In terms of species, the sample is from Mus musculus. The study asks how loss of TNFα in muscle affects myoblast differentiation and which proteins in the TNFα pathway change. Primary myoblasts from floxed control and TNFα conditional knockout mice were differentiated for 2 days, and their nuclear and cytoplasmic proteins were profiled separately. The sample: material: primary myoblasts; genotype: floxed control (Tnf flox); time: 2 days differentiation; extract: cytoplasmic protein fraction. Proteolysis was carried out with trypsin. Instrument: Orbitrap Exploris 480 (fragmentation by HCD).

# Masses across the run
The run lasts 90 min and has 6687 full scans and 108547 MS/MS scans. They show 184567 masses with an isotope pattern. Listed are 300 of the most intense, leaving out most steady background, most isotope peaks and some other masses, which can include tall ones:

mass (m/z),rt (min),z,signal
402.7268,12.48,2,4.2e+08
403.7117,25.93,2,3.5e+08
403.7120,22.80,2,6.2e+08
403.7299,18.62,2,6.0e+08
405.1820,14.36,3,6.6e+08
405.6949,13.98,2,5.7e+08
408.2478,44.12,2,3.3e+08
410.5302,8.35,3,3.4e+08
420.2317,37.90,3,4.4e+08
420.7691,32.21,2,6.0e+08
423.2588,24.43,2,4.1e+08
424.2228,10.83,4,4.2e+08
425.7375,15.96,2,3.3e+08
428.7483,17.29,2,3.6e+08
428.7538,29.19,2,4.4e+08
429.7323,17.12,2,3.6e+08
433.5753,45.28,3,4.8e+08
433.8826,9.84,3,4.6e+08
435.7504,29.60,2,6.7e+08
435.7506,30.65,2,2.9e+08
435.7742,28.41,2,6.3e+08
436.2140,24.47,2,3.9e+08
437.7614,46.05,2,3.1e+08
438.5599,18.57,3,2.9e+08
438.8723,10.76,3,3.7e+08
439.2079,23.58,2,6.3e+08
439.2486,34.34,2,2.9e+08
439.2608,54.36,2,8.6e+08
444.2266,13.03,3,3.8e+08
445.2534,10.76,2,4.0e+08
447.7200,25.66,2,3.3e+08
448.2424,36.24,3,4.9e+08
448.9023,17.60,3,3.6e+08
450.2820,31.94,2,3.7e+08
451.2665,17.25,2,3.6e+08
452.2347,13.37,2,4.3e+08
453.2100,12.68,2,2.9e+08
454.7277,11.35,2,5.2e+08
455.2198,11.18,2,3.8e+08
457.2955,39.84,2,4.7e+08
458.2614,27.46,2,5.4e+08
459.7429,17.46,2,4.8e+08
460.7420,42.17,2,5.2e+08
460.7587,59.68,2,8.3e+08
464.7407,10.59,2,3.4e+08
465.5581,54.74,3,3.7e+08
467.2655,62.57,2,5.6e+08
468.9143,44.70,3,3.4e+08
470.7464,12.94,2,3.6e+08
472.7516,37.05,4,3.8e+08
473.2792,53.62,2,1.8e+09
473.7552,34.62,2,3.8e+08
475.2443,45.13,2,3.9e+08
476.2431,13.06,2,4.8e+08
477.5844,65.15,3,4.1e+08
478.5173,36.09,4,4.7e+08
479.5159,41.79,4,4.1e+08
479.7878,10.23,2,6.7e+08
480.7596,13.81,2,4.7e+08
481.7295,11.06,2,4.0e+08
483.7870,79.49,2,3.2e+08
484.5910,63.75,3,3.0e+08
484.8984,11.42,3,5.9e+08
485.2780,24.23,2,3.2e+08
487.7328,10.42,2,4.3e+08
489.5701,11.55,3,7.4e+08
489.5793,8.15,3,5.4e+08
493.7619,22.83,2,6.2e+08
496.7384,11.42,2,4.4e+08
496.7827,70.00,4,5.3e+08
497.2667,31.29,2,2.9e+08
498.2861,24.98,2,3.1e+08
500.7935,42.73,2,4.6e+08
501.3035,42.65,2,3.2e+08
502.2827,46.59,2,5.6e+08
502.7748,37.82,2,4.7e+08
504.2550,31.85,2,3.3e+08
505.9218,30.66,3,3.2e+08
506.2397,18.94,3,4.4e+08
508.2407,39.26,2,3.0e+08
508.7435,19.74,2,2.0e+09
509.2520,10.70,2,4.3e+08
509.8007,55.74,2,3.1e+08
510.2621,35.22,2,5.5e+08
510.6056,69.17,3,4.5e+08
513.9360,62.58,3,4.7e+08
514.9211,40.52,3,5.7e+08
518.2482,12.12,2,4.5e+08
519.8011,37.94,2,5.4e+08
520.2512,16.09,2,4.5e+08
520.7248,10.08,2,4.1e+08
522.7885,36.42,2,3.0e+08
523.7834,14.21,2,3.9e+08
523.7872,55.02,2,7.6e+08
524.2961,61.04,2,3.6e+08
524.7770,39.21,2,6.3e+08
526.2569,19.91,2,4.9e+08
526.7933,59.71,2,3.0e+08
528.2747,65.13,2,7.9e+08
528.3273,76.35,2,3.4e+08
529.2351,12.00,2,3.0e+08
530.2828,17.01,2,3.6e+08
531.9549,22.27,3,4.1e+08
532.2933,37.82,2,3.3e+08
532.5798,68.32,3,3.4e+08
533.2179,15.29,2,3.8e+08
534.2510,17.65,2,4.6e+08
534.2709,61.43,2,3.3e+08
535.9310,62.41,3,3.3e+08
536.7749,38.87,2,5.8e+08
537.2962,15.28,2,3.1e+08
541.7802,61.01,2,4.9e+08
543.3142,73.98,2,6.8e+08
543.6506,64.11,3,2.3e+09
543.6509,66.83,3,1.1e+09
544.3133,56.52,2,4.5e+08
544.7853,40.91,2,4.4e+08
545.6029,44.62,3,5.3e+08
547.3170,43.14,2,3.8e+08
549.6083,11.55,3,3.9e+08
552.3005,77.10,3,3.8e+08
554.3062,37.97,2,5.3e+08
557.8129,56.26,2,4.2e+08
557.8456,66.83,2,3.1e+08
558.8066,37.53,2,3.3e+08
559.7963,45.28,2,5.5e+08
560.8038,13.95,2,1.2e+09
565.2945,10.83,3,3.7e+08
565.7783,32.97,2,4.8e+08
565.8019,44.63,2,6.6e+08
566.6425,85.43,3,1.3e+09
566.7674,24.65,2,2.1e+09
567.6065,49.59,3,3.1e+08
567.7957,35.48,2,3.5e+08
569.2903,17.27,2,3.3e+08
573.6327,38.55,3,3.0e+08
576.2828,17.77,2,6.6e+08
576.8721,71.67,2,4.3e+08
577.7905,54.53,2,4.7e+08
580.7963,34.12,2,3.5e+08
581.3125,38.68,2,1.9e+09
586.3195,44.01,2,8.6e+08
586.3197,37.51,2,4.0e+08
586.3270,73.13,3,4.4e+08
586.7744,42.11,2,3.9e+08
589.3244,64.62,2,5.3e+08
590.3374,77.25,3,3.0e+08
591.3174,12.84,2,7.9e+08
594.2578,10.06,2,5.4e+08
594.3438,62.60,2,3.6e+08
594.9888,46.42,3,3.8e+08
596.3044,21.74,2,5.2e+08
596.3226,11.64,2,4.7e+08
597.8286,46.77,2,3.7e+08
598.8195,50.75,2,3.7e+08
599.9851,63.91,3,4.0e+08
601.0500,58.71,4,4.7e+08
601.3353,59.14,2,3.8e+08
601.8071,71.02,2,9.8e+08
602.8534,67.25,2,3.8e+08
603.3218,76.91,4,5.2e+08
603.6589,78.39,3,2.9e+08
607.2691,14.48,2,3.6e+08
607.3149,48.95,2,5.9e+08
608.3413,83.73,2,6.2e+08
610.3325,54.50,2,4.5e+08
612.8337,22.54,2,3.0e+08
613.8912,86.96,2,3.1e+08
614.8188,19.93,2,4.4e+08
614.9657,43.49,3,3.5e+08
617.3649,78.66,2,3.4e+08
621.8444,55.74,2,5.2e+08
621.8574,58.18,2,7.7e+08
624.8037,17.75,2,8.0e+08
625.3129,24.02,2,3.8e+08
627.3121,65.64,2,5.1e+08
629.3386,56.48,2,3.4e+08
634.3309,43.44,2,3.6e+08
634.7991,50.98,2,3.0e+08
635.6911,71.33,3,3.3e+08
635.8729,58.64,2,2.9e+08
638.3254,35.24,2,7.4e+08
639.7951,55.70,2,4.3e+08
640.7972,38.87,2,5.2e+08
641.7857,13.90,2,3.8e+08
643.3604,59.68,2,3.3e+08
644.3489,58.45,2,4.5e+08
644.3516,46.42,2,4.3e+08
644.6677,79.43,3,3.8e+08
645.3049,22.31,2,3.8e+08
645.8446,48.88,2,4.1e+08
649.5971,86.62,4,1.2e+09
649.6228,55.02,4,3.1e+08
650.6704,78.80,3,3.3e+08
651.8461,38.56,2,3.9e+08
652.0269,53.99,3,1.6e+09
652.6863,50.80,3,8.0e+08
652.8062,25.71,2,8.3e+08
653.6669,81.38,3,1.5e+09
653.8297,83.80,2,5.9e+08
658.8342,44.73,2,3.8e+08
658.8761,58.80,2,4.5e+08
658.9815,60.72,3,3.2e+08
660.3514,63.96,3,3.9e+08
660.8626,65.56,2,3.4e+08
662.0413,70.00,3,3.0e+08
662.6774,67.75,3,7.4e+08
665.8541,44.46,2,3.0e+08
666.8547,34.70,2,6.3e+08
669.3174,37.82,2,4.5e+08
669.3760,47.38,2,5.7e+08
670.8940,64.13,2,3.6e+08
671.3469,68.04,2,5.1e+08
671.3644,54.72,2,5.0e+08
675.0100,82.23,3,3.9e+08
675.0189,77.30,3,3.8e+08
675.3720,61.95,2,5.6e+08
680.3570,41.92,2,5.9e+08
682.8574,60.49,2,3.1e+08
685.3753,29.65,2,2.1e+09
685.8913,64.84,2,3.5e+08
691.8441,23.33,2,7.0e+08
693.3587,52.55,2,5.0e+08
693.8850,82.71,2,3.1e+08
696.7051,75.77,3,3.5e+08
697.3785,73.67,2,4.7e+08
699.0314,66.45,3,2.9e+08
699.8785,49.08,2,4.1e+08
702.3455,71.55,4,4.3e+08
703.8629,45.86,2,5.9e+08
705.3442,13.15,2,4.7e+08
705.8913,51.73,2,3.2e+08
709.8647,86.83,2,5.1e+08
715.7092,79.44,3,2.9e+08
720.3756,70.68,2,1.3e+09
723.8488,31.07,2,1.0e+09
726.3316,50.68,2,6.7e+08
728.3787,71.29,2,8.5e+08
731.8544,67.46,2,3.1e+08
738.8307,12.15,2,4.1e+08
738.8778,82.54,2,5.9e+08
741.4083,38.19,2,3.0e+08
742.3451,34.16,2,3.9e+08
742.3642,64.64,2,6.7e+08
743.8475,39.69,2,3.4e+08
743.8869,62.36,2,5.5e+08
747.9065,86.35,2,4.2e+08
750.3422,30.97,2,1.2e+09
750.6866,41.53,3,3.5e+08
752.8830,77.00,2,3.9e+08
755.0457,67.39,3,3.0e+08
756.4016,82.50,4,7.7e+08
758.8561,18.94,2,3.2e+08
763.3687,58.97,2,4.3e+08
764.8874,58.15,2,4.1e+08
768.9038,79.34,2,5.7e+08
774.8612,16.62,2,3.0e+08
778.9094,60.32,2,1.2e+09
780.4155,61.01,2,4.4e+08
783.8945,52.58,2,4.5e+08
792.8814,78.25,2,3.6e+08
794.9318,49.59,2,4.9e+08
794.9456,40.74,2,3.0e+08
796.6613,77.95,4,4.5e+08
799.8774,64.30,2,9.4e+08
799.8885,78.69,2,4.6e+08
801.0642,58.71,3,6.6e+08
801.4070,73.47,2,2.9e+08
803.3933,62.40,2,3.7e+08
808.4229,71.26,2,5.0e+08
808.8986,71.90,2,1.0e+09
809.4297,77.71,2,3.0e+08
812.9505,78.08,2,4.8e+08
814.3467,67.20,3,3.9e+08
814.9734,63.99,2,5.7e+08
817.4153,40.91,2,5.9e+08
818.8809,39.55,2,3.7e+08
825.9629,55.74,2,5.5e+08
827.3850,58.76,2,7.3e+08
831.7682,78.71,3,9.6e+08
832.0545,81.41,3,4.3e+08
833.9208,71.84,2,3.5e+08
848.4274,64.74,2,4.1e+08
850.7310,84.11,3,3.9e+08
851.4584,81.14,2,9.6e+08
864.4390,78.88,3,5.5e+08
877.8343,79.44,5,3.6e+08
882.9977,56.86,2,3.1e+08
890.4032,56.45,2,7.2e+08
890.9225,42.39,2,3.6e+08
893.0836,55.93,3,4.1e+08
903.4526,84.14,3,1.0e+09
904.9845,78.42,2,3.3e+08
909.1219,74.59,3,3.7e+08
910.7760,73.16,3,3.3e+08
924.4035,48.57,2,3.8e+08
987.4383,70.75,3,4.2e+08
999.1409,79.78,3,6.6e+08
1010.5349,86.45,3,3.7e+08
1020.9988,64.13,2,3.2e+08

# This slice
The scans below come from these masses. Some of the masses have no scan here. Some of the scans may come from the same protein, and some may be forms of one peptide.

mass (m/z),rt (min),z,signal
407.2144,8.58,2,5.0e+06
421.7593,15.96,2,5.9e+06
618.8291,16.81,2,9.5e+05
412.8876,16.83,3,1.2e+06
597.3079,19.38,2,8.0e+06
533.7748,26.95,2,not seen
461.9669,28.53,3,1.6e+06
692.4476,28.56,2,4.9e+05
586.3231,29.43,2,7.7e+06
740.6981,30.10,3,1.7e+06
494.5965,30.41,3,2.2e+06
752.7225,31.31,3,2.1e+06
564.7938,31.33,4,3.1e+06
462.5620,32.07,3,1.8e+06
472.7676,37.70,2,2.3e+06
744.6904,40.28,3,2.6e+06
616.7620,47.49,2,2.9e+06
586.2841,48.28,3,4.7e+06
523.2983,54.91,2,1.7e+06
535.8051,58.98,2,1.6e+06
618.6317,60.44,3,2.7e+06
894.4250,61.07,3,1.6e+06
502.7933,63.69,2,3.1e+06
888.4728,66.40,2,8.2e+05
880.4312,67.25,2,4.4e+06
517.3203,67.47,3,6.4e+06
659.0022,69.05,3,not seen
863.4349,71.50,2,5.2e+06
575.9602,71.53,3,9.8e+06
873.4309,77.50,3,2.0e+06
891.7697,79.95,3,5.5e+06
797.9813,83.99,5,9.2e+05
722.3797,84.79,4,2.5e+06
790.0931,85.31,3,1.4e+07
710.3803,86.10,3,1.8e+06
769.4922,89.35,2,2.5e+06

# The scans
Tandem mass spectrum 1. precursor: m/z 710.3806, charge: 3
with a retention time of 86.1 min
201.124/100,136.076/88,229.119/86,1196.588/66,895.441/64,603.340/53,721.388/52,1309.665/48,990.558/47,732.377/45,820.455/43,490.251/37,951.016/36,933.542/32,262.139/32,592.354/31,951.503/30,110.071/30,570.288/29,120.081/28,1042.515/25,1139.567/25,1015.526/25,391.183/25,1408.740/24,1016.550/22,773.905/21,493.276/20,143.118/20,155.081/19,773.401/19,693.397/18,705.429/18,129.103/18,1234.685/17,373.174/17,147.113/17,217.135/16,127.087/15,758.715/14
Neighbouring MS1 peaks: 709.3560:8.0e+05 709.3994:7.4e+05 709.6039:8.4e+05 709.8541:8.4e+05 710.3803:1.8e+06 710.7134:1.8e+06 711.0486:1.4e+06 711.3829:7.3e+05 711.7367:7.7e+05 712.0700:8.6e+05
Fragment ions:
  147.113 y1
  262.139 y2
  391.183 y3
  490.251 y4
  603.340 y5
  732.377 y6
  895.441 y7
  1042.515 y8
  1139.567 y9
  570.288 y9²⁺
  1196.588 y10
  1309.665 y11
  1408.740 y12
  773.401 y13²⁺
  951.016 y16²⁺
  1015.526 y17²⁺
  229.119 b2
  721.388 b6
  820.455 b7
  933.542 b8
  990.558 b9
  1234.685 b11
  129.103 y1-H2O
  373.174 y3-H2O
  201.124 a2
  693.397 a6
  127.087 int GP-CO
  155.081 int GP
  493.276 int ELLH
  110.071 H immonium
  120.081 F immonium
  136.076 Y immonium
  773.905 y13²⁺ 13C
First choice: VEELLHVIGPFYEIVEDK, confident
From: Acyl-CoA-binding domain-containing protein 5 (Acbd5, Q5XG73)

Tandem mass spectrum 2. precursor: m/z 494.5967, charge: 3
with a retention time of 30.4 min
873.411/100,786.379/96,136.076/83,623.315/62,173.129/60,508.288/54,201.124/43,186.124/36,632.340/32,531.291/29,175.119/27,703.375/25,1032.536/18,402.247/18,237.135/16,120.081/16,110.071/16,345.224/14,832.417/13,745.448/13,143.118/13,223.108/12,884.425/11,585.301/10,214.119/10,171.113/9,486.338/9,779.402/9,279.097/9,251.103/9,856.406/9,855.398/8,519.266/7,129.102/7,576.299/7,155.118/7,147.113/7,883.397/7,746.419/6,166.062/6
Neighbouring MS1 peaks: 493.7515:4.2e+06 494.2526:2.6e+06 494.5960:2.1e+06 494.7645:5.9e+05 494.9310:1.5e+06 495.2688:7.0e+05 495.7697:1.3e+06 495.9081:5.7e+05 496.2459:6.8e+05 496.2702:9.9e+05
Fragment ions:
  175.119 y1
  402.247 y3
  531.291 y4
  632.340 y5
  703.375 y6
  832.417 y7
  1032.536 y9
  585.301 y10²⁺
  214.119 b2
  779.402 b7
  576.299 y10-H2O²⁺
  519.266 b5-H2O
  186.124 a2
  110.071 H immonium
First choice: NVVHSLEATENIR, confident
From: Prolyl 4-hydroxylase subunit alpha-3 (P4ha3, H7BX23)

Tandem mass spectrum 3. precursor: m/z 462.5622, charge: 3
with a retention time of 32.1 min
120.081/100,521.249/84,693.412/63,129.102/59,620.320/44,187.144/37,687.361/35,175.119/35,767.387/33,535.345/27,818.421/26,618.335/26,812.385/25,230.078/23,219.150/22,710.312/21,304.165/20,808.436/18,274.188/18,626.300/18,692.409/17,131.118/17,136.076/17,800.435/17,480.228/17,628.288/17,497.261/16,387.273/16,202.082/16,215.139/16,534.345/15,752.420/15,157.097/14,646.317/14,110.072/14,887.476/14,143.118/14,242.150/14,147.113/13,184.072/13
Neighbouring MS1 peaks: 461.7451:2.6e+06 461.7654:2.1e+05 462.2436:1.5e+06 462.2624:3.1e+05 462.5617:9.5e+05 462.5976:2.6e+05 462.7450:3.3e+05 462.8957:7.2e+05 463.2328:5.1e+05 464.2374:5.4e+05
Fragment ions:
  175.119 y1
  497.261 y5
  626.300 y6
  812.385 y7
  480.228 y8²⁺
  242.150 b2
  628.288 y11-NH3²⁺
  110.072 H immonium
  120.081 F immonium
First choice: LQNAFWEHGAGR, confident
From: RelA-associated inhibitor (Ppp1r13l, Q5I1X5)

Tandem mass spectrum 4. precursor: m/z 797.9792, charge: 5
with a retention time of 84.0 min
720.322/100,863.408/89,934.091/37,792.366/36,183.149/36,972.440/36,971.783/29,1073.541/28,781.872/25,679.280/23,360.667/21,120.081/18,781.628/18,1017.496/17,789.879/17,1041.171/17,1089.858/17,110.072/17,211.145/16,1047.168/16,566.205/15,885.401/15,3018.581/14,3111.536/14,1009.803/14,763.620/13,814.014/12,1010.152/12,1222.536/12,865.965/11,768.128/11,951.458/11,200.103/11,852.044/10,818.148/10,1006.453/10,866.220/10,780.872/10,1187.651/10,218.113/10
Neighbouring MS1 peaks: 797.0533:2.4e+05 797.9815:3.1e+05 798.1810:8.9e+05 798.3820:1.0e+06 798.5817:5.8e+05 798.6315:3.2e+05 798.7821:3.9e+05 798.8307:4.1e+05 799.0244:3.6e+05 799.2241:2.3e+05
Fragment ions:
  720.322 y6
  360.667 y6²⁺
  1006.453 y9
  1222.536 y11
  934.091 y24³⁺
  971.783 y25³⁺
  566.205 b5
  679.280 b6
  792.366 b7
  863.408 b8
  1073.541 b10
  183.149 int PI-CO
  200.103 int QA
  211.145 int PI
  110.072 H immonium
  120.081 F immonium
First choice: [Gln->pyro-Glu]-QGMHELLAPIIFTLHC[Carbamidomethyl]DHQAFLHASESAQPSEEMK, probable
From: TBC1 domain family member 5 (Tbc1d5, Q80XQ2)

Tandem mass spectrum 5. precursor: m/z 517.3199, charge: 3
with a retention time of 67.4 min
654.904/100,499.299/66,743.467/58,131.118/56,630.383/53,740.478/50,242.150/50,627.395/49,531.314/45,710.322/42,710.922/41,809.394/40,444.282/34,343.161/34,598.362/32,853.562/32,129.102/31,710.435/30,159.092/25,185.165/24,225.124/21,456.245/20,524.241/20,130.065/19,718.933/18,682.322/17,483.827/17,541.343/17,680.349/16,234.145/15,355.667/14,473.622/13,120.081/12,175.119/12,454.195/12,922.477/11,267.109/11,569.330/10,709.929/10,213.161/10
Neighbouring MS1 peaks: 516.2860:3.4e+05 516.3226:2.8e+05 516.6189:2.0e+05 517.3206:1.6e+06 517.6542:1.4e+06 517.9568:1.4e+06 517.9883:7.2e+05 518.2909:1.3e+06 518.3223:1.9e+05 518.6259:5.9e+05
Fragment ions:
  175.119 y1
  499.299 y4
  627.395 y5
  740.478 y6
  853.562 y7
  483.827 y8²⁺
  541.343 y9²⁺
  598.362 y10²⁺
  654.904 y11²⁺
  718.933 y12²⁺
  242.150 b2
  709.929 y12-H2O²⁺
  225.124 b2-NH3
  343.161 int LND
  456.245 int LNDL
First choice: LQLNDLLIKPVQR, confident
From: Rho guanine nucleotide exchange factor 25 (Arhgef25, Q9CWR0)
Looks chimeric with: HEVTGWVLVSPLSK (3+), giving y2 234.145, b2 267.109, y4 444.282, y5 531.314, y6 630.383, b6 710.322, y7 743.467, b7 809.394, b8 922.477

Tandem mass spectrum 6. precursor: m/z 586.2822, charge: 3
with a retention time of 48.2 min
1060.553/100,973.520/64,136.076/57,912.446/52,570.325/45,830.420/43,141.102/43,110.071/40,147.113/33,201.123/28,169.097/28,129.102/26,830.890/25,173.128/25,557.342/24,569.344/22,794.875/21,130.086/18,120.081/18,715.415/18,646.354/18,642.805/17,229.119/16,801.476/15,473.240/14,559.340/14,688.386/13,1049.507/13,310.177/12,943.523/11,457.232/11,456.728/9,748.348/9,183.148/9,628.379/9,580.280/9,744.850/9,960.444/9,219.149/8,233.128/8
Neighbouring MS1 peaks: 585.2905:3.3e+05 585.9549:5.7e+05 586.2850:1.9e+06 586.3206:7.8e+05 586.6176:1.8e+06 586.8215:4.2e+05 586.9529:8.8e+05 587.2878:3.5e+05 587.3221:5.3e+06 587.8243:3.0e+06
Fragment ions:
  147.113 y1
  310.177 y2
  473.240 y3
  912.446 y7
  456.728 y7²⁺
  1049.507 y8
  794.875 y12²⁺
  169.097 b2
  642.805 b11²⁺
  129.102 y1-H2O
  130.086 y1-NH3
  141.102 a2
  580.280 precursor-H2O³⁺
  110.071 H immonium
  120.081 F immonium
  136.076 Y immonium
First choice: PATYQFHPNLDYYK, probable
From: TBC1 domain family member 5 (Tbc1d5, Q80XQ2)

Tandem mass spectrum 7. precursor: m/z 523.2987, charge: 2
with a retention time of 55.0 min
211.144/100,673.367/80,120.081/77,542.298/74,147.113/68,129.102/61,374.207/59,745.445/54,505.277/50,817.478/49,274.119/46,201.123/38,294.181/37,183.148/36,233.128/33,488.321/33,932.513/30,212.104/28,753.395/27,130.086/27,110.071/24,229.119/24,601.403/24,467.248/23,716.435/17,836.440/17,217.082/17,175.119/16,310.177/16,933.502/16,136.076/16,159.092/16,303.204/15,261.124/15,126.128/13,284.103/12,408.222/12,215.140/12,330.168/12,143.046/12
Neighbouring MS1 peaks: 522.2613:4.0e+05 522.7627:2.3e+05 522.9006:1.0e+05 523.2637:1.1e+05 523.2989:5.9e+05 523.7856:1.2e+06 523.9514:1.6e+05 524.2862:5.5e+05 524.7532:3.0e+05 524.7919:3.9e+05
Fragment ions:
  175.119 y1
  488.321 y4
  601.403 y5
  716.435 y6
  817.478 y7
  932.513 y8
  229.119 b2
  330.168 b3
  201.123 a2
First choice: LDTDISLIR, probable
From: Negative elongation factor D (Nelfcd, Q922L6)

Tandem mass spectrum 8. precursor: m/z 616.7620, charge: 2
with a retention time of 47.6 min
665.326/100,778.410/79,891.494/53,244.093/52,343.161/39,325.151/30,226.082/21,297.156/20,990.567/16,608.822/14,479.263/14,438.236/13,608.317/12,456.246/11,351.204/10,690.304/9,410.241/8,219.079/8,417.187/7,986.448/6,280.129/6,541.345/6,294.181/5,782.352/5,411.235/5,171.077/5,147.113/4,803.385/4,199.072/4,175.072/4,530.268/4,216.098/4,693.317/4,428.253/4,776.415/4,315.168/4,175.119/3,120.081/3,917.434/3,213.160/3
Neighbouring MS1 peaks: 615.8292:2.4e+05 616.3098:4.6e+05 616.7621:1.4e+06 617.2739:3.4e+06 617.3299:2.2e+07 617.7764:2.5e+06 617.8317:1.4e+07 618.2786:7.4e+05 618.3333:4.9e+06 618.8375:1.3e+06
Fragment ions:
  147.113 y1
  294.181 y2
  782.352 y6
  986.448 y8
  219.079 a2
  120.081 F immonium
First choice: DMGFTEEEFK, probable
From: Adenosine deaminase (Ada, P03958)
Looks chimeric with: ENVLIGEGAGFK (2+), giving b2 244.093, b3 343.161, y3 351.204, b4 456.246, y5 479.263, y7 665.326, y8 778.410, y9 891.494, y10 990.567

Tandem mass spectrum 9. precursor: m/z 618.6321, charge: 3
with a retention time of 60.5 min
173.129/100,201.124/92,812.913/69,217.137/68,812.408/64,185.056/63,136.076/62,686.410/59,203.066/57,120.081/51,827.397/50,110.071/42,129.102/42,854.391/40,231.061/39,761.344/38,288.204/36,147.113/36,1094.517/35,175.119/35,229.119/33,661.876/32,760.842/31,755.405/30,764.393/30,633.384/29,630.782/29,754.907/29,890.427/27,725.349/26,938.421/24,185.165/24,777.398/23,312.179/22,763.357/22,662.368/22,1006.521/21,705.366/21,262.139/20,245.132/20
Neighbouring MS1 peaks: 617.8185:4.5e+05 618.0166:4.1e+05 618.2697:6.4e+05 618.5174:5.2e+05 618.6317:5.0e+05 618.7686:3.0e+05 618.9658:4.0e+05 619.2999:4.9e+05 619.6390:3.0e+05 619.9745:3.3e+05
Fragment ions:
  147.113 y1
  262.139 y2
  686.410 y6
  661.876 y12²⁺
  754.907 y14²⁺
  812.408 y15²⁺
  231.061 b2
  854.391 b16²⁺
  129.102 y1-H2O
  203.066 a2
  110.071 H immonium
  755.405 y14²⁺ 13C
  812.913 y15²⁺ 13C
First choice: DDN[Deamidated]GEATDHLVPTILDK, probable
From: Glycoprotein endo-alpha-1,2-mannosidase (Manea, Q6NXH2)

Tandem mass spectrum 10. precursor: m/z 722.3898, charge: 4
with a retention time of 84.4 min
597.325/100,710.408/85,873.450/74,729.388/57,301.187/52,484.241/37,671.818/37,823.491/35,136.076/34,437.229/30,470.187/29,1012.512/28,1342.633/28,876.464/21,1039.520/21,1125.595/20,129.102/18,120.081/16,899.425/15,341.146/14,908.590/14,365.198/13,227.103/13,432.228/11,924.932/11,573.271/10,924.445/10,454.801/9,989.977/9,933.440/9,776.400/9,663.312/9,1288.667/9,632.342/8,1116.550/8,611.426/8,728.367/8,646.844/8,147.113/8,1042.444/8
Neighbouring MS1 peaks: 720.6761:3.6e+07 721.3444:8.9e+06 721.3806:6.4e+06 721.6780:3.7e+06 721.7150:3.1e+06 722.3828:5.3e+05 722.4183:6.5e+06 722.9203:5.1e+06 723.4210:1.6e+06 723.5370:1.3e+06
Fragment ions: none
First choice: unknown

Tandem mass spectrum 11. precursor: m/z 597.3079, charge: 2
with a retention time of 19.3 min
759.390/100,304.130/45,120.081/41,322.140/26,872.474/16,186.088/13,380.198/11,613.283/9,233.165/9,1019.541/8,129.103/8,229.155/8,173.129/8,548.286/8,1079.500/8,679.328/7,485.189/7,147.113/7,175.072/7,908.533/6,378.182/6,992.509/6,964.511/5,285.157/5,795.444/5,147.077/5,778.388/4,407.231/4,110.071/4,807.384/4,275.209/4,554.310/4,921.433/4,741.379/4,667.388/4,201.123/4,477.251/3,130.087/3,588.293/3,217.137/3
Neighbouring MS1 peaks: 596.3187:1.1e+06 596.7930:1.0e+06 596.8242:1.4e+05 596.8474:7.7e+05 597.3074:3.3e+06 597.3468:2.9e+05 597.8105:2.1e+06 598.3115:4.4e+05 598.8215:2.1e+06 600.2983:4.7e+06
Fragment ions:
  147.113 y1
  275.209 y2
  759.390 y6
  380.198 y6²⁺
  872.474 y7
  1019.541 y8
  175.072 b2
  322.140 b3
  129.103 y1-H2O
  130.087 y1-NH3
  741.379 y6-H2O
  304.130 b3-H2O
  147.077 a2
  485.189 int PEEE
  613.283 int PEEEK
  120.081 F immonium
First choice: SSFLPEEEKK, confident
From: Adenosine deaminase (Ada, P03958)

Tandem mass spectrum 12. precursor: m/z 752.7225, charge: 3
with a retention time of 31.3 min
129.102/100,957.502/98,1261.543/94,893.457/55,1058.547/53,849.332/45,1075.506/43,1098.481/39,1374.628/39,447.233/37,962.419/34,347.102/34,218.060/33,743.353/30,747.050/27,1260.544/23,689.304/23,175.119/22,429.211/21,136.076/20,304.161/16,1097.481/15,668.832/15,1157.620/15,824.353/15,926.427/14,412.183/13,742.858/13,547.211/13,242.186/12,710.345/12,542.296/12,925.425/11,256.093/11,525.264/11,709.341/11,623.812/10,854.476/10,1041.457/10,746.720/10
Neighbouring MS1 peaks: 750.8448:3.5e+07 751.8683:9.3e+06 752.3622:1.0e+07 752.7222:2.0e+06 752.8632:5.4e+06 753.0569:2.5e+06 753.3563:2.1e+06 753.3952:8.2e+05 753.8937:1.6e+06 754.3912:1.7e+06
Fragment ions:
  175.119 y1
  893.457 y7
  447.233 y7²⁺
  623.812 b12-H2O²⁺
  746.720 precursor-H2O³⁺
  747.050 precursor-NH3³⁺
First choice: QVQNAHTGLDLSVPQHQEVR, possible
From: HCLS1-binding protein 3 (Hs1bp3, Q3TC93), if the peptide is right

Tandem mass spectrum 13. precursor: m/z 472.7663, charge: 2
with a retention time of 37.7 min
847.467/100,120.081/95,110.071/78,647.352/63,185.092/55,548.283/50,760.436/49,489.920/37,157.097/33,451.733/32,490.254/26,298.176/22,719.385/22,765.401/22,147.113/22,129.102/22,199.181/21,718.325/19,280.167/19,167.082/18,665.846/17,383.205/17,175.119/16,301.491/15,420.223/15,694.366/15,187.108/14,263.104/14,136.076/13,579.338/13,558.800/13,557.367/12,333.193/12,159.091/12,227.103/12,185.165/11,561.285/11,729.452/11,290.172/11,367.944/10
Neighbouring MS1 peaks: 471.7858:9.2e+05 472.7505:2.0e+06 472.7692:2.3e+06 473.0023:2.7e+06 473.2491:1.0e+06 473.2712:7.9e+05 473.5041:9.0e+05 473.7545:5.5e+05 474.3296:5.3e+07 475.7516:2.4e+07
Fragment ions:
  147.113 y1
  333.193 y2
  420.223 y3
  548.283 y5
  647.352 y6
  760.436 y7
  847.467 y8
  185.092 b2
  298.176 b3
  129.102 y1-H2O
  167.082 b2-H2O
  280.167 b3-H2O
  157.097 a2
  159.091 W immonium
First choice: PSIVGASWK, confident
From: Fatty acyl-CoA reductase 1 (Far1, Q922J9)

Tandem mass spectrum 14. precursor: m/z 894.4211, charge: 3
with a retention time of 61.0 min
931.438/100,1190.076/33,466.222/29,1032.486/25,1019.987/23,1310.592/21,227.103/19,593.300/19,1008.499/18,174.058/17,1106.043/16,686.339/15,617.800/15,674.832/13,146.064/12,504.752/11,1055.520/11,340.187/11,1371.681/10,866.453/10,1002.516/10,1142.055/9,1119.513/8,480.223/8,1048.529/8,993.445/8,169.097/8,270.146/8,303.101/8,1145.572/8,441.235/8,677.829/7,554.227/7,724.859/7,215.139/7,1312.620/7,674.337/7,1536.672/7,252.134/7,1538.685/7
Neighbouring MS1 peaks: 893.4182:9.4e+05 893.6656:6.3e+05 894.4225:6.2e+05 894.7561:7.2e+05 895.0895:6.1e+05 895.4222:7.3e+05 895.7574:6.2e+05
Fragment ions:
  931.438 y8
  466.222 y8²⁺
  1032.486 y9
  1145.572 y10
  1371.681 y12
  686.339 y12²⁺
  1019.987 y18²⁺
  1055.520 y19²⁺
  1106.043 y20²⁺
  1190.076 y22²⁺
  174.058 b1
  303.101 b2
  1310.592 b12
  1536.672 b14
  677.829 y12-NH3²⁺
  554.227 b5-H2O
  146.064 a1
  169.097 int PA
  215.139 int LT
  227.103 int EP
  252.134 int PAT-H2O
  270.146 int PAT
  340.187 int PEL
  441.235 int PELT
First choice: [Acetyl]-MEPATAPRPDMAPELTPEEEQATK, probable
From: Tyrosine-protein phosphatase non-receptor type 9 (Ptpn9, O35239)

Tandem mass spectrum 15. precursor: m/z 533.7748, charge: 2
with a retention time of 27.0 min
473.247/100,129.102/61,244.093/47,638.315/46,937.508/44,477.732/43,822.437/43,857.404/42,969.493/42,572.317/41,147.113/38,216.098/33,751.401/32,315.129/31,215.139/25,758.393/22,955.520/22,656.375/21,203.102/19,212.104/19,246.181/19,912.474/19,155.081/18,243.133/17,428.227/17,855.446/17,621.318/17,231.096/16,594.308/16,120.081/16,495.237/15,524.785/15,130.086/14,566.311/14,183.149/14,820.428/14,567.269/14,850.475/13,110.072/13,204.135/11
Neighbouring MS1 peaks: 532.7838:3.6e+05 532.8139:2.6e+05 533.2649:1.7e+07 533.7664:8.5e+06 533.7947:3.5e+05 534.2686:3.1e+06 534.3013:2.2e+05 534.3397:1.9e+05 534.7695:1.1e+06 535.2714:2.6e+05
Fragment ions:
  473.247 y5
  572.317 y6
  758.393 y7
  855.446 y8
  428.227 y8²⁺
  912.474 y9
  969.493 y10
  155.081 b2
  212.104 b3
  495.237 b5
  594.308 b6
  566.311 a6
First choice: PGGPWVGSPGR, confident
From: Rho guanine nucleotide exchange factor 25 (Arhgef25, Q9CWR0)

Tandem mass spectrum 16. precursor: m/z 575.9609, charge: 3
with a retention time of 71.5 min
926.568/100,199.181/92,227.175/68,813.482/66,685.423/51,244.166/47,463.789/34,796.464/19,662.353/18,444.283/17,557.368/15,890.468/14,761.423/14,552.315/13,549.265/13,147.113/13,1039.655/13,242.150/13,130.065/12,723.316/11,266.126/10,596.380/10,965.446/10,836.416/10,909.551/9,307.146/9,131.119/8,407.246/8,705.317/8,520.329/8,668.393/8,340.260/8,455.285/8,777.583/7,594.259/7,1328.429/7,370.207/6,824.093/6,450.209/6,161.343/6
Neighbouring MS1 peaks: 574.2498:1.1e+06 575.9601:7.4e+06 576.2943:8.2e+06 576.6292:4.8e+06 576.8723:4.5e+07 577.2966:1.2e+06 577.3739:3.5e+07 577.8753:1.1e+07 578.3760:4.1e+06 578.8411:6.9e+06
Fragment ions:
  147.113 y1
  307.146 y2
  549.265 y4
  662.353 y5
  761.423 y6
  890.468 y7
  266.126 b2
  450.209 b4
  723.316 b6
  836.416 b7
  965.446 b8
  705.317 b6-H2O
First choice: HQPSWSLEVLELC[Carbamidomethyl]K, confident
From: Adenosine deaminase (Ada, P03958)

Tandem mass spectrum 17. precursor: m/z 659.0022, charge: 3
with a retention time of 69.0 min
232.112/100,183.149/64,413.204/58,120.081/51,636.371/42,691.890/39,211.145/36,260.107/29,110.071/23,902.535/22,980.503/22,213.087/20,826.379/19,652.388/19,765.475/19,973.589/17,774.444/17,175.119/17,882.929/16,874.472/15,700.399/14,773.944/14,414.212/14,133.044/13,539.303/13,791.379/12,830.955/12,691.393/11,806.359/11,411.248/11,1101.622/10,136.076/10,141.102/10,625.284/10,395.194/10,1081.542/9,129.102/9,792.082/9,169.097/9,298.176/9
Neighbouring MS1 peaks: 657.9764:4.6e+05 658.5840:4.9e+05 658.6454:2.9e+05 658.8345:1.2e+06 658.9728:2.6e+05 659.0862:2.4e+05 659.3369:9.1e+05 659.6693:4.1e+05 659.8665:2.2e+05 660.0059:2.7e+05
Fragment ions:
  806.359 y7
  826.379 y14²⁺
  882.929 y15²⁺
  211.145 b2
  129.102 y1-H2O
  183.149 a2
  414.212 int LYH
  110.071 H immonium
  120.081 F immonium
  136.076 Y immonium
First choice: PLIALYHDFVSDEEAQK, possible
From: Prolyl 4-hydroxylase subunit alpha-3 (P4ha3, H7BX23), if the peptide is right

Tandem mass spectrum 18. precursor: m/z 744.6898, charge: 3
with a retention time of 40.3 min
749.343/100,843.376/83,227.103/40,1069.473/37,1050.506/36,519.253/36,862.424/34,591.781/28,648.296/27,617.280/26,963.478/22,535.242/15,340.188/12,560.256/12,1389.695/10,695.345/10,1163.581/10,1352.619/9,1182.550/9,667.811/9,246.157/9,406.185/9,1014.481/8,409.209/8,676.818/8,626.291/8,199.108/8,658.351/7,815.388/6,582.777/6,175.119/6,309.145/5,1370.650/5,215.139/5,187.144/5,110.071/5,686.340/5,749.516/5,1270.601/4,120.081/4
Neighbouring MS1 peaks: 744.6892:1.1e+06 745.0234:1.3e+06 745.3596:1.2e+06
Fragment ions:
  175.119 y1
  246.157 y2
  519.253 y5
  648.296 y6
  749.343 y7
  862.424 y8
  963.478 y9
  1050.506 y10
  1163.581 y11
  1389.695 y13
  695.345 y13²⁺
  406.185 b5
  560.256 b7
  617.280 b8
  309.145 b8²⁺
  843.376 b10
  1069.473 b12
  535.242 b12²⁺
  1182.550 b13
  591.781 b13²⁺
  1370.650 b15
  686.340 y13-H2O²⁺
  582.777 b13-H2O²⁺
  626.291 b14-H2O²⁺
  1352.619 b15-H2O
  676.818 b15-H2O²⁺
  187.144 int TI-CO
  199.108 int PE-CO
  215.139 int TI
  227.103 int PE
  340.188 int PEL
  110.071 H immonium
First choice: HGGPGPGGPEPELSTITEGSEAR, confident
From: RelA-associated inhibitor (Ppp1r13l, Q5I1X5)

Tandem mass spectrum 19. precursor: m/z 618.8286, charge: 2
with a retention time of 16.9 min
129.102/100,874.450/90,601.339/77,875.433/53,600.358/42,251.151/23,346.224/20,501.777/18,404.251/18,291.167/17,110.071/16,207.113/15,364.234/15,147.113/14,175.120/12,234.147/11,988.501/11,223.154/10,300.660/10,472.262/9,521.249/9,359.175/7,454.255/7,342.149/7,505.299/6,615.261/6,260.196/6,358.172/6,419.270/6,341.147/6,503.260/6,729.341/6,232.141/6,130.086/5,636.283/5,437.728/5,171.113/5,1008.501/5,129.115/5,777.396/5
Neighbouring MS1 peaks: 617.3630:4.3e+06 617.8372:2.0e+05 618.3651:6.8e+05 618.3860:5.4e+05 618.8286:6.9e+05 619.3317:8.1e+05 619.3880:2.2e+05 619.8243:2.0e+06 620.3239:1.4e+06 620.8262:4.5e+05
Fragment ions:
  147.113 y1
  260.196 y2
  777.396 y7
  874.450 y8
  437.728 y8²⁺
  501.777 y9²⁺
  129.102 y1-H2O
  130.086 y1-NH3
  207.113 a2
  615.261 int PTSEEA
First choice: SFKPTSEEALK, confident
From: Regulator of G-protein signaling 3 (Rgs3, Q9DC04)

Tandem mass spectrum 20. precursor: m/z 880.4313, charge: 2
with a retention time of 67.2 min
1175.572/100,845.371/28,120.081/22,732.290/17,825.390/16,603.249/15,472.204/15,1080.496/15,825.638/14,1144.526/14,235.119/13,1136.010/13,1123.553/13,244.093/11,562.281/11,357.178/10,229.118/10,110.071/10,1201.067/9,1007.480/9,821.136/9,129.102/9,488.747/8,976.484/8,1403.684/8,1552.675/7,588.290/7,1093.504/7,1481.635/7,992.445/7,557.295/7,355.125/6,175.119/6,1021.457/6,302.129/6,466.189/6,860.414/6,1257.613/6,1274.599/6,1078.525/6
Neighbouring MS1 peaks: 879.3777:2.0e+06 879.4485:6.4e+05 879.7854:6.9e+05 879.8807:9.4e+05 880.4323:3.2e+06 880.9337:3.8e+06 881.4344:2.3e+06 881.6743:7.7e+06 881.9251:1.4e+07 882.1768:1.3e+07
Fragment ions:
  175.119 y1
  860.414 y8
  1007.480 y9
  1078.525 y10
  1175.572 y11
  588.290 y11²⁺
  1403.684 y13
  229.118 b2
  357.178 b3
  472.204 b4
  1144.526 b10
  1257.613 b11
  244.093 int QD
  120.081 F immonium
First choice: VEQDLPAFEDLEGAAR, confident
From: Prolyl 4-hydroxylase subunit alpha-3 (P4ha3, H7BX23)

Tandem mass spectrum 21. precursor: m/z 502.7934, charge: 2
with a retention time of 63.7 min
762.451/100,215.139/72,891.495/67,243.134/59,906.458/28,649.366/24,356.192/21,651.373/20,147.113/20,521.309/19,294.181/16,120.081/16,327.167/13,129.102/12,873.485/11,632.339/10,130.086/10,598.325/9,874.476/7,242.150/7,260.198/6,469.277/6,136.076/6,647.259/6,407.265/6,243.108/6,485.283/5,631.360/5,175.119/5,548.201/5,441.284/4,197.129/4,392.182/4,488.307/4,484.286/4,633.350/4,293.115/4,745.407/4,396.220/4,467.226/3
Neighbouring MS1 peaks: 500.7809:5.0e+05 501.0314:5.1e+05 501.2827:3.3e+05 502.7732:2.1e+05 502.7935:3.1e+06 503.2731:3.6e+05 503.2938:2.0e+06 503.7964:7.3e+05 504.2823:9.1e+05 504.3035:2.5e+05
Fragment ions:
  147.113 y1
  294.181 y2
  407.265 y3
  521.309 y4
  649.366 y5
  762.451 y6
  891.495 y7
  243.134 b2
  598.325 b5
  129.102 y1-H2O
  130.086 y1-NH3
  632.339 y5-NH3
  873.485 y7-H2O
  874.476 y7-NH3
  215.139 a2
  242.150 int IQ
  243.108 int QN
  356.192 int IQN
  469.277 int IQNI
  120.081 F immonium
First choice: IEIQNIFK, confident
From: BAG family molecular chaperone regulator 5 (Bag5, Q8CI32)

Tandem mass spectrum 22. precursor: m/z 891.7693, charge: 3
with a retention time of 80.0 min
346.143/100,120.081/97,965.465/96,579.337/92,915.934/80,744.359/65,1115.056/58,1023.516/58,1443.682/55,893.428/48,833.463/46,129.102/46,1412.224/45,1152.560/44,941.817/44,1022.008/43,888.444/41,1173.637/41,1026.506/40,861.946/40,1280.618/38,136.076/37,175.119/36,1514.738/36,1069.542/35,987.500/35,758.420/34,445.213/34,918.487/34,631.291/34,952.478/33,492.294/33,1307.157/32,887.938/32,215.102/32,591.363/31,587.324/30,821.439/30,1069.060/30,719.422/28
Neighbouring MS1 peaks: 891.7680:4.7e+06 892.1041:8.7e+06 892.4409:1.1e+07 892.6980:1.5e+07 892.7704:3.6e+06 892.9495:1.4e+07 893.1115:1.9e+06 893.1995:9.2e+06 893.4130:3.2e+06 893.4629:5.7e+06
Fragment ions:
  175.119 y1
  579.337 y5
  821.439 y7
  952.478 y8
  1023.516 y9
  1152.560 y10
  1280.618 y11
  1443.682 y12
  915.934 y17²⁺
  965.465 y18²⁺
  1022.008 y19²⁺
  1115.056 y20²⁺
  215.102 b2
  346.143 b3
  445.213 b4
  631.291 b5
  1026.506 b10-H2O
  136.076 Y immonium
First choice: VDMVWIVGGSSVYQEAMNQPGHLR, confident
From: Dihydrofolate reductase (Dhfr, P00375)
Looks chimeric with: FSQMLHPIFEEASDVIKEEYPDKNQVVFAR (4+), giving y4 492.294, y5 591.363, y6 719.422, y7 833.463, y10 1173.637

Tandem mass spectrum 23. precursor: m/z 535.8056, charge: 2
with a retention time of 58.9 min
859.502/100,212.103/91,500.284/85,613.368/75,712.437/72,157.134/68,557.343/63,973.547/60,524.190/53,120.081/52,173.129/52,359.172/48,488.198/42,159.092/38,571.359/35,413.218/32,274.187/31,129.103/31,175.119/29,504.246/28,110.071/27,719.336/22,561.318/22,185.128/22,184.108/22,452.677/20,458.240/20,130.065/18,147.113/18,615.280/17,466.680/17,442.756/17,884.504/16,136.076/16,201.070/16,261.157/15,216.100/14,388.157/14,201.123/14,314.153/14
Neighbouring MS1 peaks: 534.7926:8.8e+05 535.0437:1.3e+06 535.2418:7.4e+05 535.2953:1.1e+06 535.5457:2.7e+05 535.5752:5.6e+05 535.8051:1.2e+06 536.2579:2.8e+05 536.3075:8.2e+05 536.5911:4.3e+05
Fragment ions:
  175.119 y1
  274.187 y2
  500.284 y4
  613.368 y5
  712.437 y6
  859.502 y7
  973.547 y8
  212.103 b2
  359.172 b3
  458.240 b4
  184.108 a2
  120.081 F immonium
First choice: PNFVIPEVR, confident
From: Regulator of G-protein signaling 3 (Rgs3, Q9DC04)

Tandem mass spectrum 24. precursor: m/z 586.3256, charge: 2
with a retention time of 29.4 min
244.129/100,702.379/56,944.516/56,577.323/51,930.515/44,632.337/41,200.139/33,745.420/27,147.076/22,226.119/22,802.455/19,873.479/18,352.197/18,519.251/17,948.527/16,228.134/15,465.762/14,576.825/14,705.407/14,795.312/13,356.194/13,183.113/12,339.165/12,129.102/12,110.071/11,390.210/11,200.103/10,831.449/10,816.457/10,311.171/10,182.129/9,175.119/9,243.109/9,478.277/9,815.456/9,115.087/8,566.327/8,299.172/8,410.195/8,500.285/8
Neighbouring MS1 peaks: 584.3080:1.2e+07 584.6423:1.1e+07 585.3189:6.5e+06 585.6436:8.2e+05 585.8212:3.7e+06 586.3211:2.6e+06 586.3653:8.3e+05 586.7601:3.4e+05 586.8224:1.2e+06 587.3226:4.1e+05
Fragment ions:
  175.119 y1
  390.210 y3
  519.251 y4
  632.337 y5
  745.420 y6
  873.479 y7
  944.516 y8
  228.134 b2
  299.172 b3
  200.139 a2
  577.323 precursor-H2O²⁺
First choice: QVAQILESQR, confident
From: Rho guanine nucleotide exchange factor 25 (Arhgef25, Q9CWR0)

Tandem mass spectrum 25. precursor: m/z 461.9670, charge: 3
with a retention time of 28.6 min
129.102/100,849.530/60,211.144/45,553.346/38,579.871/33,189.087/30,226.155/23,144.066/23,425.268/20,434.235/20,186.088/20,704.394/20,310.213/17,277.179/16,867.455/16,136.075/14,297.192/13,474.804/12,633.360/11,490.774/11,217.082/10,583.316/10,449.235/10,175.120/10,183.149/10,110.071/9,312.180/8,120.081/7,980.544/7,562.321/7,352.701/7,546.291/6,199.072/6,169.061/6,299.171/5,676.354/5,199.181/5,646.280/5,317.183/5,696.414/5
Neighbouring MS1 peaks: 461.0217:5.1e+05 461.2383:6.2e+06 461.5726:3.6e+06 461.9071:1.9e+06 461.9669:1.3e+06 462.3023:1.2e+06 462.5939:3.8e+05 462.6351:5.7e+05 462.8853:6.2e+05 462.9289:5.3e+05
Fragment ions:
  175.120 y1
  553.346 y5
  277.179 y5²⁺
  849.530 y8
  425.268 y8²⁺
  474.804 y9²⁺
  579.871 y11²⁺
  226.155 b2
  297.192 int PAK
  310.213 int PLV
First choice: PKPLVPAKPALPR, probable
From: HCLS1-binding protein 3 (Hs1bp3, Q3TC93)

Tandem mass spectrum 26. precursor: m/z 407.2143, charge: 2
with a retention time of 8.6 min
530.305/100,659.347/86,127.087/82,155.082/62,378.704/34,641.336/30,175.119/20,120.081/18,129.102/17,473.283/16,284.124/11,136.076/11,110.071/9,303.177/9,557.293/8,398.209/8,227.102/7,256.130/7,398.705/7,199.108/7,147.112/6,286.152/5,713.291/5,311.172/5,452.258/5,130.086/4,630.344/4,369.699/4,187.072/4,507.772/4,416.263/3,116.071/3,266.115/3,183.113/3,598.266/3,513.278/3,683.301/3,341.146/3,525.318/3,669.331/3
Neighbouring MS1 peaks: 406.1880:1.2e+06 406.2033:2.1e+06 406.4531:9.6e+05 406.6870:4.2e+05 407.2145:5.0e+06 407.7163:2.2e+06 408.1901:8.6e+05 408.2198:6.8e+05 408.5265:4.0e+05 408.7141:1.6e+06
Fragment ions:
  175.119 y1
  303.177 y2
  416.263 y3
  473.283 y4
  530.305 y5
  659.347 y6
  378.704 y7²⁺
  155.082 b2
  284.124 b3
  341.146 b4
  286.152 y2-NH3
  513.278 y5-NH3
  641.336 y6-H2O
  369.699 y7-H2O²⁺
  266.115 b3-H2O
  127.087 a2
  256.130 a3
  398.209 precursor-H2O²⁺
  398.705 precursor-NH3²⁺
  187.072 int EG
  199.108 int PE-CO
  227.102 int PE
First choice: GPEGGIQR, confident
From: Rho guanine nucleotide exchange factor 25 (Arhgef25, Q9CWR0)

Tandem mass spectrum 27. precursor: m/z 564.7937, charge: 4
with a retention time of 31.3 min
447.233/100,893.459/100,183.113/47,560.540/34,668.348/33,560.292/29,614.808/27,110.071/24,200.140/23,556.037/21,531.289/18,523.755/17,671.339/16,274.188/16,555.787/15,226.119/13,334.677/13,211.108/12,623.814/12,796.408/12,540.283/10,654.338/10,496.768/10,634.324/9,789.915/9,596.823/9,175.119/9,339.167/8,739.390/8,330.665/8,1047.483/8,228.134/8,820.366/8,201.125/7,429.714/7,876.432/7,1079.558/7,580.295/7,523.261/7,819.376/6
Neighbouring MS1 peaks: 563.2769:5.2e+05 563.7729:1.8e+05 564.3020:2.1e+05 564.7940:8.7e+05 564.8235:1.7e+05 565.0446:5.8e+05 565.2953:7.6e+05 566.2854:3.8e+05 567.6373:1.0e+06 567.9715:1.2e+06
Fragment ions:
  175.119 y1
  274.188 y2
  531.289 y4
  668.348 y5
  334.677 y5²⁺
  796.408 y6
  893.459 y7
  447.233 y7²⁺
  496.768 y8²⁺
  1079.558 y9
  540.283 y9²⁺
  596.823 y10²⁺
  654.338 y11²⁺
  739.390 y13²⁺
  789.915 y14²⁺
  634.324 y17³⁺
  228.134 b2
  876.432 y7-NH3
  211.108 b2-NH3
  339.167 b3-NH3
  523.261 b5-H2O
  330.665 b6-H2O²⁺
  819.376 b8-NH3
  1047.483 b10-NH3
  523.755 b10-H2O²⁺
  580.295 b11-H2O²⁺
  623.814 b12-H2O²⁺
  200.140 a2
  560.292 precursor-H2O⁴⁺
  560.540 precursor-NH3⁴⁺
  183.113 int LS-H2O
  201.125 int LS
  226.119 int PQ
  110.071 H immonium
First choice: QVQNAHTGLDLSVPQHQEVR, confident
From: HCLS1-binding protein 3 (Hs1bp3, Q3TC93)

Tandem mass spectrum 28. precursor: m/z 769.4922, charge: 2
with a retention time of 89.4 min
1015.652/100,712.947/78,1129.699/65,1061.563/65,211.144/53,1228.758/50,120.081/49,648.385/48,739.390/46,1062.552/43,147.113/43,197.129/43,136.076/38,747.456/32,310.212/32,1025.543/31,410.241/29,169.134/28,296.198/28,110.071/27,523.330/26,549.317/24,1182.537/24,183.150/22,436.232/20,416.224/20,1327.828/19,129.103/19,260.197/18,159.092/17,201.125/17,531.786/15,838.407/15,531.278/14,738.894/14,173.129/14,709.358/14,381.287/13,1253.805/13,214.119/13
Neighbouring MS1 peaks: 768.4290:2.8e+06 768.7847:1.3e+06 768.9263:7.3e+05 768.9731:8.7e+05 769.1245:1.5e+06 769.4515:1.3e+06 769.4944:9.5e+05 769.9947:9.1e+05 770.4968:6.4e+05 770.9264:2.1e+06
Fragment ions:
  147.113 y1
  260.197 y2
  1015.652 y9
  1129.699 y10
  1228.758 y11
  1327.828 y12
  712.947 y13²⁺
  211.144 b2
  310.212 b3
  523.330 b5
  129.103 y1-H2O
  183.150 a2
  169.134 int PV-CO
  197.129 int PV
  214.119 int VN
  296.198 int PVV
  410.241 int PVVN
  120.081 F immonium
First choice: IPVVNPLLAFTLIK, confident
From: Prolyl 4-hydroxylase subunit alpha-3 (P4ha3, H7BX23)
Looks chimeric with: GAHGIIVVYDVTDQESFNNVK (3+), giving b5 436.232, b6 549.317, b7 648.385, b8 747.456, b10 1025.543

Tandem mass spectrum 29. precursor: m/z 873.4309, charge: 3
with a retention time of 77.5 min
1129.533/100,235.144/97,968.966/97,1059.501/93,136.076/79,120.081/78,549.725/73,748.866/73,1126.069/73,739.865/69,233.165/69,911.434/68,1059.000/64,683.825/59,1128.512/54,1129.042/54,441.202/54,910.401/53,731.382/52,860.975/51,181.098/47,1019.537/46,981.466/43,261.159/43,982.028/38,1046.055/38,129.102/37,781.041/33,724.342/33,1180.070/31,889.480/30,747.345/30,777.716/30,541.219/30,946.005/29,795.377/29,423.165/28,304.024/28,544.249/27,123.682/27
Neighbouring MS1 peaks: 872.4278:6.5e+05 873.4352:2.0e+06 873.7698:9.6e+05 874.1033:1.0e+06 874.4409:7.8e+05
Fragment ions: none
First choice: not identified

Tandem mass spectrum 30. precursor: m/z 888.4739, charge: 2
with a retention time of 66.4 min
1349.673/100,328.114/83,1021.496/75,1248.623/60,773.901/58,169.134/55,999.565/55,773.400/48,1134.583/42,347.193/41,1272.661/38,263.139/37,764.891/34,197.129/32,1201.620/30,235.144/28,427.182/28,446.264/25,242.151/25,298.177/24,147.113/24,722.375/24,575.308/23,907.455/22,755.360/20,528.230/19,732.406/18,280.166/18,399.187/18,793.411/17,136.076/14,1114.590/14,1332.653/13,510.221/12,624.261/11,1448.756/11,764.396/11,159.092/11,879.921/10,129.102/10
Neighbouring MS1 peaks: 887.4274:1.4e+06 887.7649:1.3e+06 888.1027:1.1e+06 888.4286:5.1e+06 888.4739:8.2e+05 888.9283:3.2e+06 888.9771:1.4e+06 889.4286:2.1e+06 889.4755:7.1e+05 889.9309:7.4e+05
Fragment ions:
  147.113 y1
  732.406 y6
  999.565 y9
  1114.590 y10
  1201.620 y11
  1272.661 y12
  263.139 b2
  129.102 y1-H2O
  235.144 a2
  136.076 Y immonium
  159.092 W immonium
First choice: YVLQASDPAVSQAWIK, probable
From: Rho guanine nucleotide exchange factor 25 (Arhgef25, Q9CWR0)
Looks chimeric with: DDPVTNLNNAFEVAEK (2+), giving b3 328.114, y3 347.193, b4 427.182, y4 446.264, b5 528.230, y5 575.308, y6 722.375, b7 755.360, y7 793.411, y8 907.455, y9 1021.496, y10 1134.583, y11 1248.623, y12 1349.673

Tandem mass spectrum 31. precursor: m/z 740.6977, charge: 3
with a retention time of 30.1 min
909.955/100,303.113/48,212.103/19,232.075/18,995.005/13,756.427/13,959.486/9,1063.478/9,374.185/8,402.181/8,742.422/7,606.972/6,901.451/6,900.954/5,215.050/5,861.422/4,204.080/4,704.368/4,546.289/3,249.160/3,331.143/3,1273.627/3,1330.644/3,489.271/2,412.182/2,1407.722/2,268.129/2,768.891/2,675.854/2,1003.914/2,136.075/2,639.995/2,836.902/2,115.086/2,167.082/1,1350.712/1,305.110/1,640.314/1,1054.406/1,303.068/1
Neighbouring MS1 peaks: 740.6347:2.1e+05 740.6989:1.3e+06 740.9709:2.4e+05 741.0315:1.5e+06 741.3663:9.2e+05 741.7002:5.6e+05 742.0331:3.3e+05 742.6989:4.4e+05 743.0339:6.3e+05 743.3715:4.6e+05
Fragment ions:
  489.271 y5
  546.289 y6
  756.427 y8
  1350.712 y13
  675.854 y13²⁺
  1407.722 y14
  704.368 y14²⁺
  768.891 y15²⁺
  861.422 y17²⁺
  909.955 y18²⁺
  959.486 y19²⁺
  639.995 y19³⁺
  995.005 y20²⁺
  232.075 b2
  303.113 b3
  402.181 b4
  900.954 y18-H2O²⁺
  901.451 y18-NH3²⁺
  204.080 a2
  374.185 a4
  212.103 int GPG
  331.143 int C[Carbamidomethyl]AV
  412.182 int PGQE
First choice: AC[Carbamidomethyl]AVPGQEGPPERDPLGPGSTK, probable
From: Rho guanine nucleotide exchange factor 25 (Arhgef25, Q9CWR0)

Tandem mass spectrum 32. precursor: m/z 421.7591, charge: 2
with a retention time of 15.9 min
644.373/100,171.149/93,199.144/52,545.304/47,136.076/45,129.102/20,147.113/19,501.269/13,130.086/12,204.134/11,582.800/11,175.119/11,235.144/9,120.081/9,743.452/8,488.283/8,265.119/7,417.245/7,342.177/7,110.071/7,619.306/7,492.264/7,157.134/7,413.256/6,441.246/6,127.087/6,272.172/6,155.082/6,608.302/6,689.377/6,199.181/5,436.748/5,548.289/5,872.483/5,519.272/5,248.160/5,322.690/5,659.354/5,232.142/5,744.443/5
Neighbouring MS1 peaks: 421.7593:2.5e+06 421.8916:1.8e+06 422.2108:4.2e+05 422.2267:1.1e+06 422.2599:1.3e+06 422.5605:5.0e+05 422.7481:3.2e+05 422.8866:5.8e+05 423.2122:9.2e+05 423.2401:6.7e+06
Fragment ions:
  147.113 y1
  204.134 y2
  417.245 y5
  488.283 y6
  545.304 y7
  644.373 y8
  322.690 y8²⁺
  199.144 b2
  129.102 y1-H2O
  130.086 y1-NH3
  171.149 a2
First choice: VVVGAGGVGK, confident
From: GTPase KRas (Kras, P32883) (or a close relative)

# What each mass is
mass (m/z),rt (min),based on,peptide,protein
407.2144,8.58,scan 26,GPEGGIQR,Arhgef25
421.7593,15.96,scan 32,VVVGAGGVGK,Kras (or a close relative)
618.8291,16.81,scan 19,SFKPTSEEALK,Rgs3
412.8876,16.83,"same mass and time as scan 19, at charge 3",SFKPTSEEALK,Rgs3
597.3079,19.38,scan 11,SSFLPEEEKK,Ada
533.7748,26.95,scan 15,PGGPWVGSPGR,Arhgef25
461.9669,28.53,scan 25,PKPLVPAKPALPR,Hs1bp3
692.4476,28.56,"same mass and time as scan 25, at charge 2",PKPLVPAKPALPR,Hs1bp3
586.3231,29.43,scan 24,QVAQILESQR,Arhgef25
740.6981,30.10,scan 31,AC[Carbamidomethyl]AVPGQEGPPERDPLGPGSTK,Arhgef25
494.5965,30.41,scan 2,NVVHSLEATENIR,P4ha3
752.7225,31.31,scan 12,QVQNAHTGLDLSVPQHQEVR (uncertain),"Hs1bp3, if the peptide is right"
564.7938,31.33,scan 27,QVQNAHTGLDLSVPQHQEVR,Hs1bp3
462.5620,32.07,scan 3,LQNAFWEHGAGR,Ppp1r13l
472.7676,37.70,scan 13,PSIVGASWK,Far1
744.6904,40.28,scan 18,HGGPGPGGPEPELSTITEGSEAR,Ppp1r13l
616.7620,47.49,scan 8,DMGFTEEEFK,Ada
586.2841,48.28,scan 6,PATYQFHPNLDYYK,Tbc1d5
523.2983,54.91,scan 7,LDTDISLIR,Nelfcd
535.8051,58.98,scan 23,PNFVIPEVR,Rgs3
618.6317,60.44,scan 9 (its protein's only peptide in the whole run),DDN[Deamidated]GEATDHLVPTILDK,Manea (rests on one peptide)
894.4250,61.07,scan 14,[Acetyl]-MEPATAPRPDMAPELTPEEEQATK,Ptpn9
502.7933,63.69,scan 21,IEIQNIFK,Bag5
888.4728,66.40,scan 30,YVLQASDPAVSQAWIK,Arhgef25
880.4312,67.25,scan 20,VEQDLPAFEDLEGAAR,P4ha3
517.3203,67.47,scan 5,LQLNDLLIKPVQR,Arhgef25
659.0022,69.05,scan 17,PLIALYHDFVSDEEAQK (only a guess),"P4ha3, if the peptide is right"
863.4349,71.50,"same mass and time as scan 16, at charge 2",HQPSWSLEVLELC[Carbamidomethyl]K,Ada
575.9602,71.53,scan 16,HQPSWSLEVLELC[Carbamidomethyl]K,Ada
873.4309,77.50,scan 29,no label,-
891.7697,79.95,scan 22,VDMVWIVGGSSVYQEAMNQPGHLR,Dhfr
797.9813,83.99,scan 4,[Gln->pyro-Glu]-QGMHELLAPIIFTLHC[Carbamidomethyl]DHQAFLHASESAQPSEEMK,Tbc1d5
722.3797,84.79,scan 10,no label,-
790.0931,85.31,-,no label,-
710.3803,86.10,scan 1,VEELLHVIGPFYEIVEDK,Acbd5
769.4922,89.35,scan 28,IPVVNPLLAFTLIK,P4ha3

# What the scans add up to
- Scans 2, 20 and 28: 3 peptides of Prolyl 4-hydroxylase subunit alpha-3 (P4ha3, H7BX23). These scans cover residues 79-92, 100-112 and 121-136 of its 542 residues. Scan 17 may belong here too.
- Scans 3 and 18: 2 peptides of RelA-associated inhibitor (Ppp1r13l, Q5I1X5). These scans cover residues 377-388 and 550-572 of its 824 residues.
- Scans 4 and 6: 2 peptides of TBC1 domain family member 5 (Tbc1d5, Q80XQ2). These scans cover residues 204-238 and 420-433 of its 815 residues.
- Scans 5, 15, 24, 26, 30 and 31: 6 peptides of Rho guanine nucleotide exchange factor 25 (Arhgef25, Q9CWR0). These scans cover residues 25-46, 321-333, 475-508 and 533-543 of its 618 residues.
- Scans 8, 11 and 16: 3 peptides of Adenosine deaminase (Ada, P03958). These scans cover residues 157-170, 314-323 and 332-341 of its 352 residues.
- Scans 19 and 23: 2 peptides of Regulator of G-protein signaling 3 (Rgs3, Q9DC04). These scans cover residues 624-632 and 827-837 of its 966 residues.
- Scans 25 and 27: 2 peptides of HCLS1-binding protein 3 (Hs1bp3, Q3TC93). These scans cover residues 12-31 and 334-346 of its 395 residues. Scan 12 may belong here too.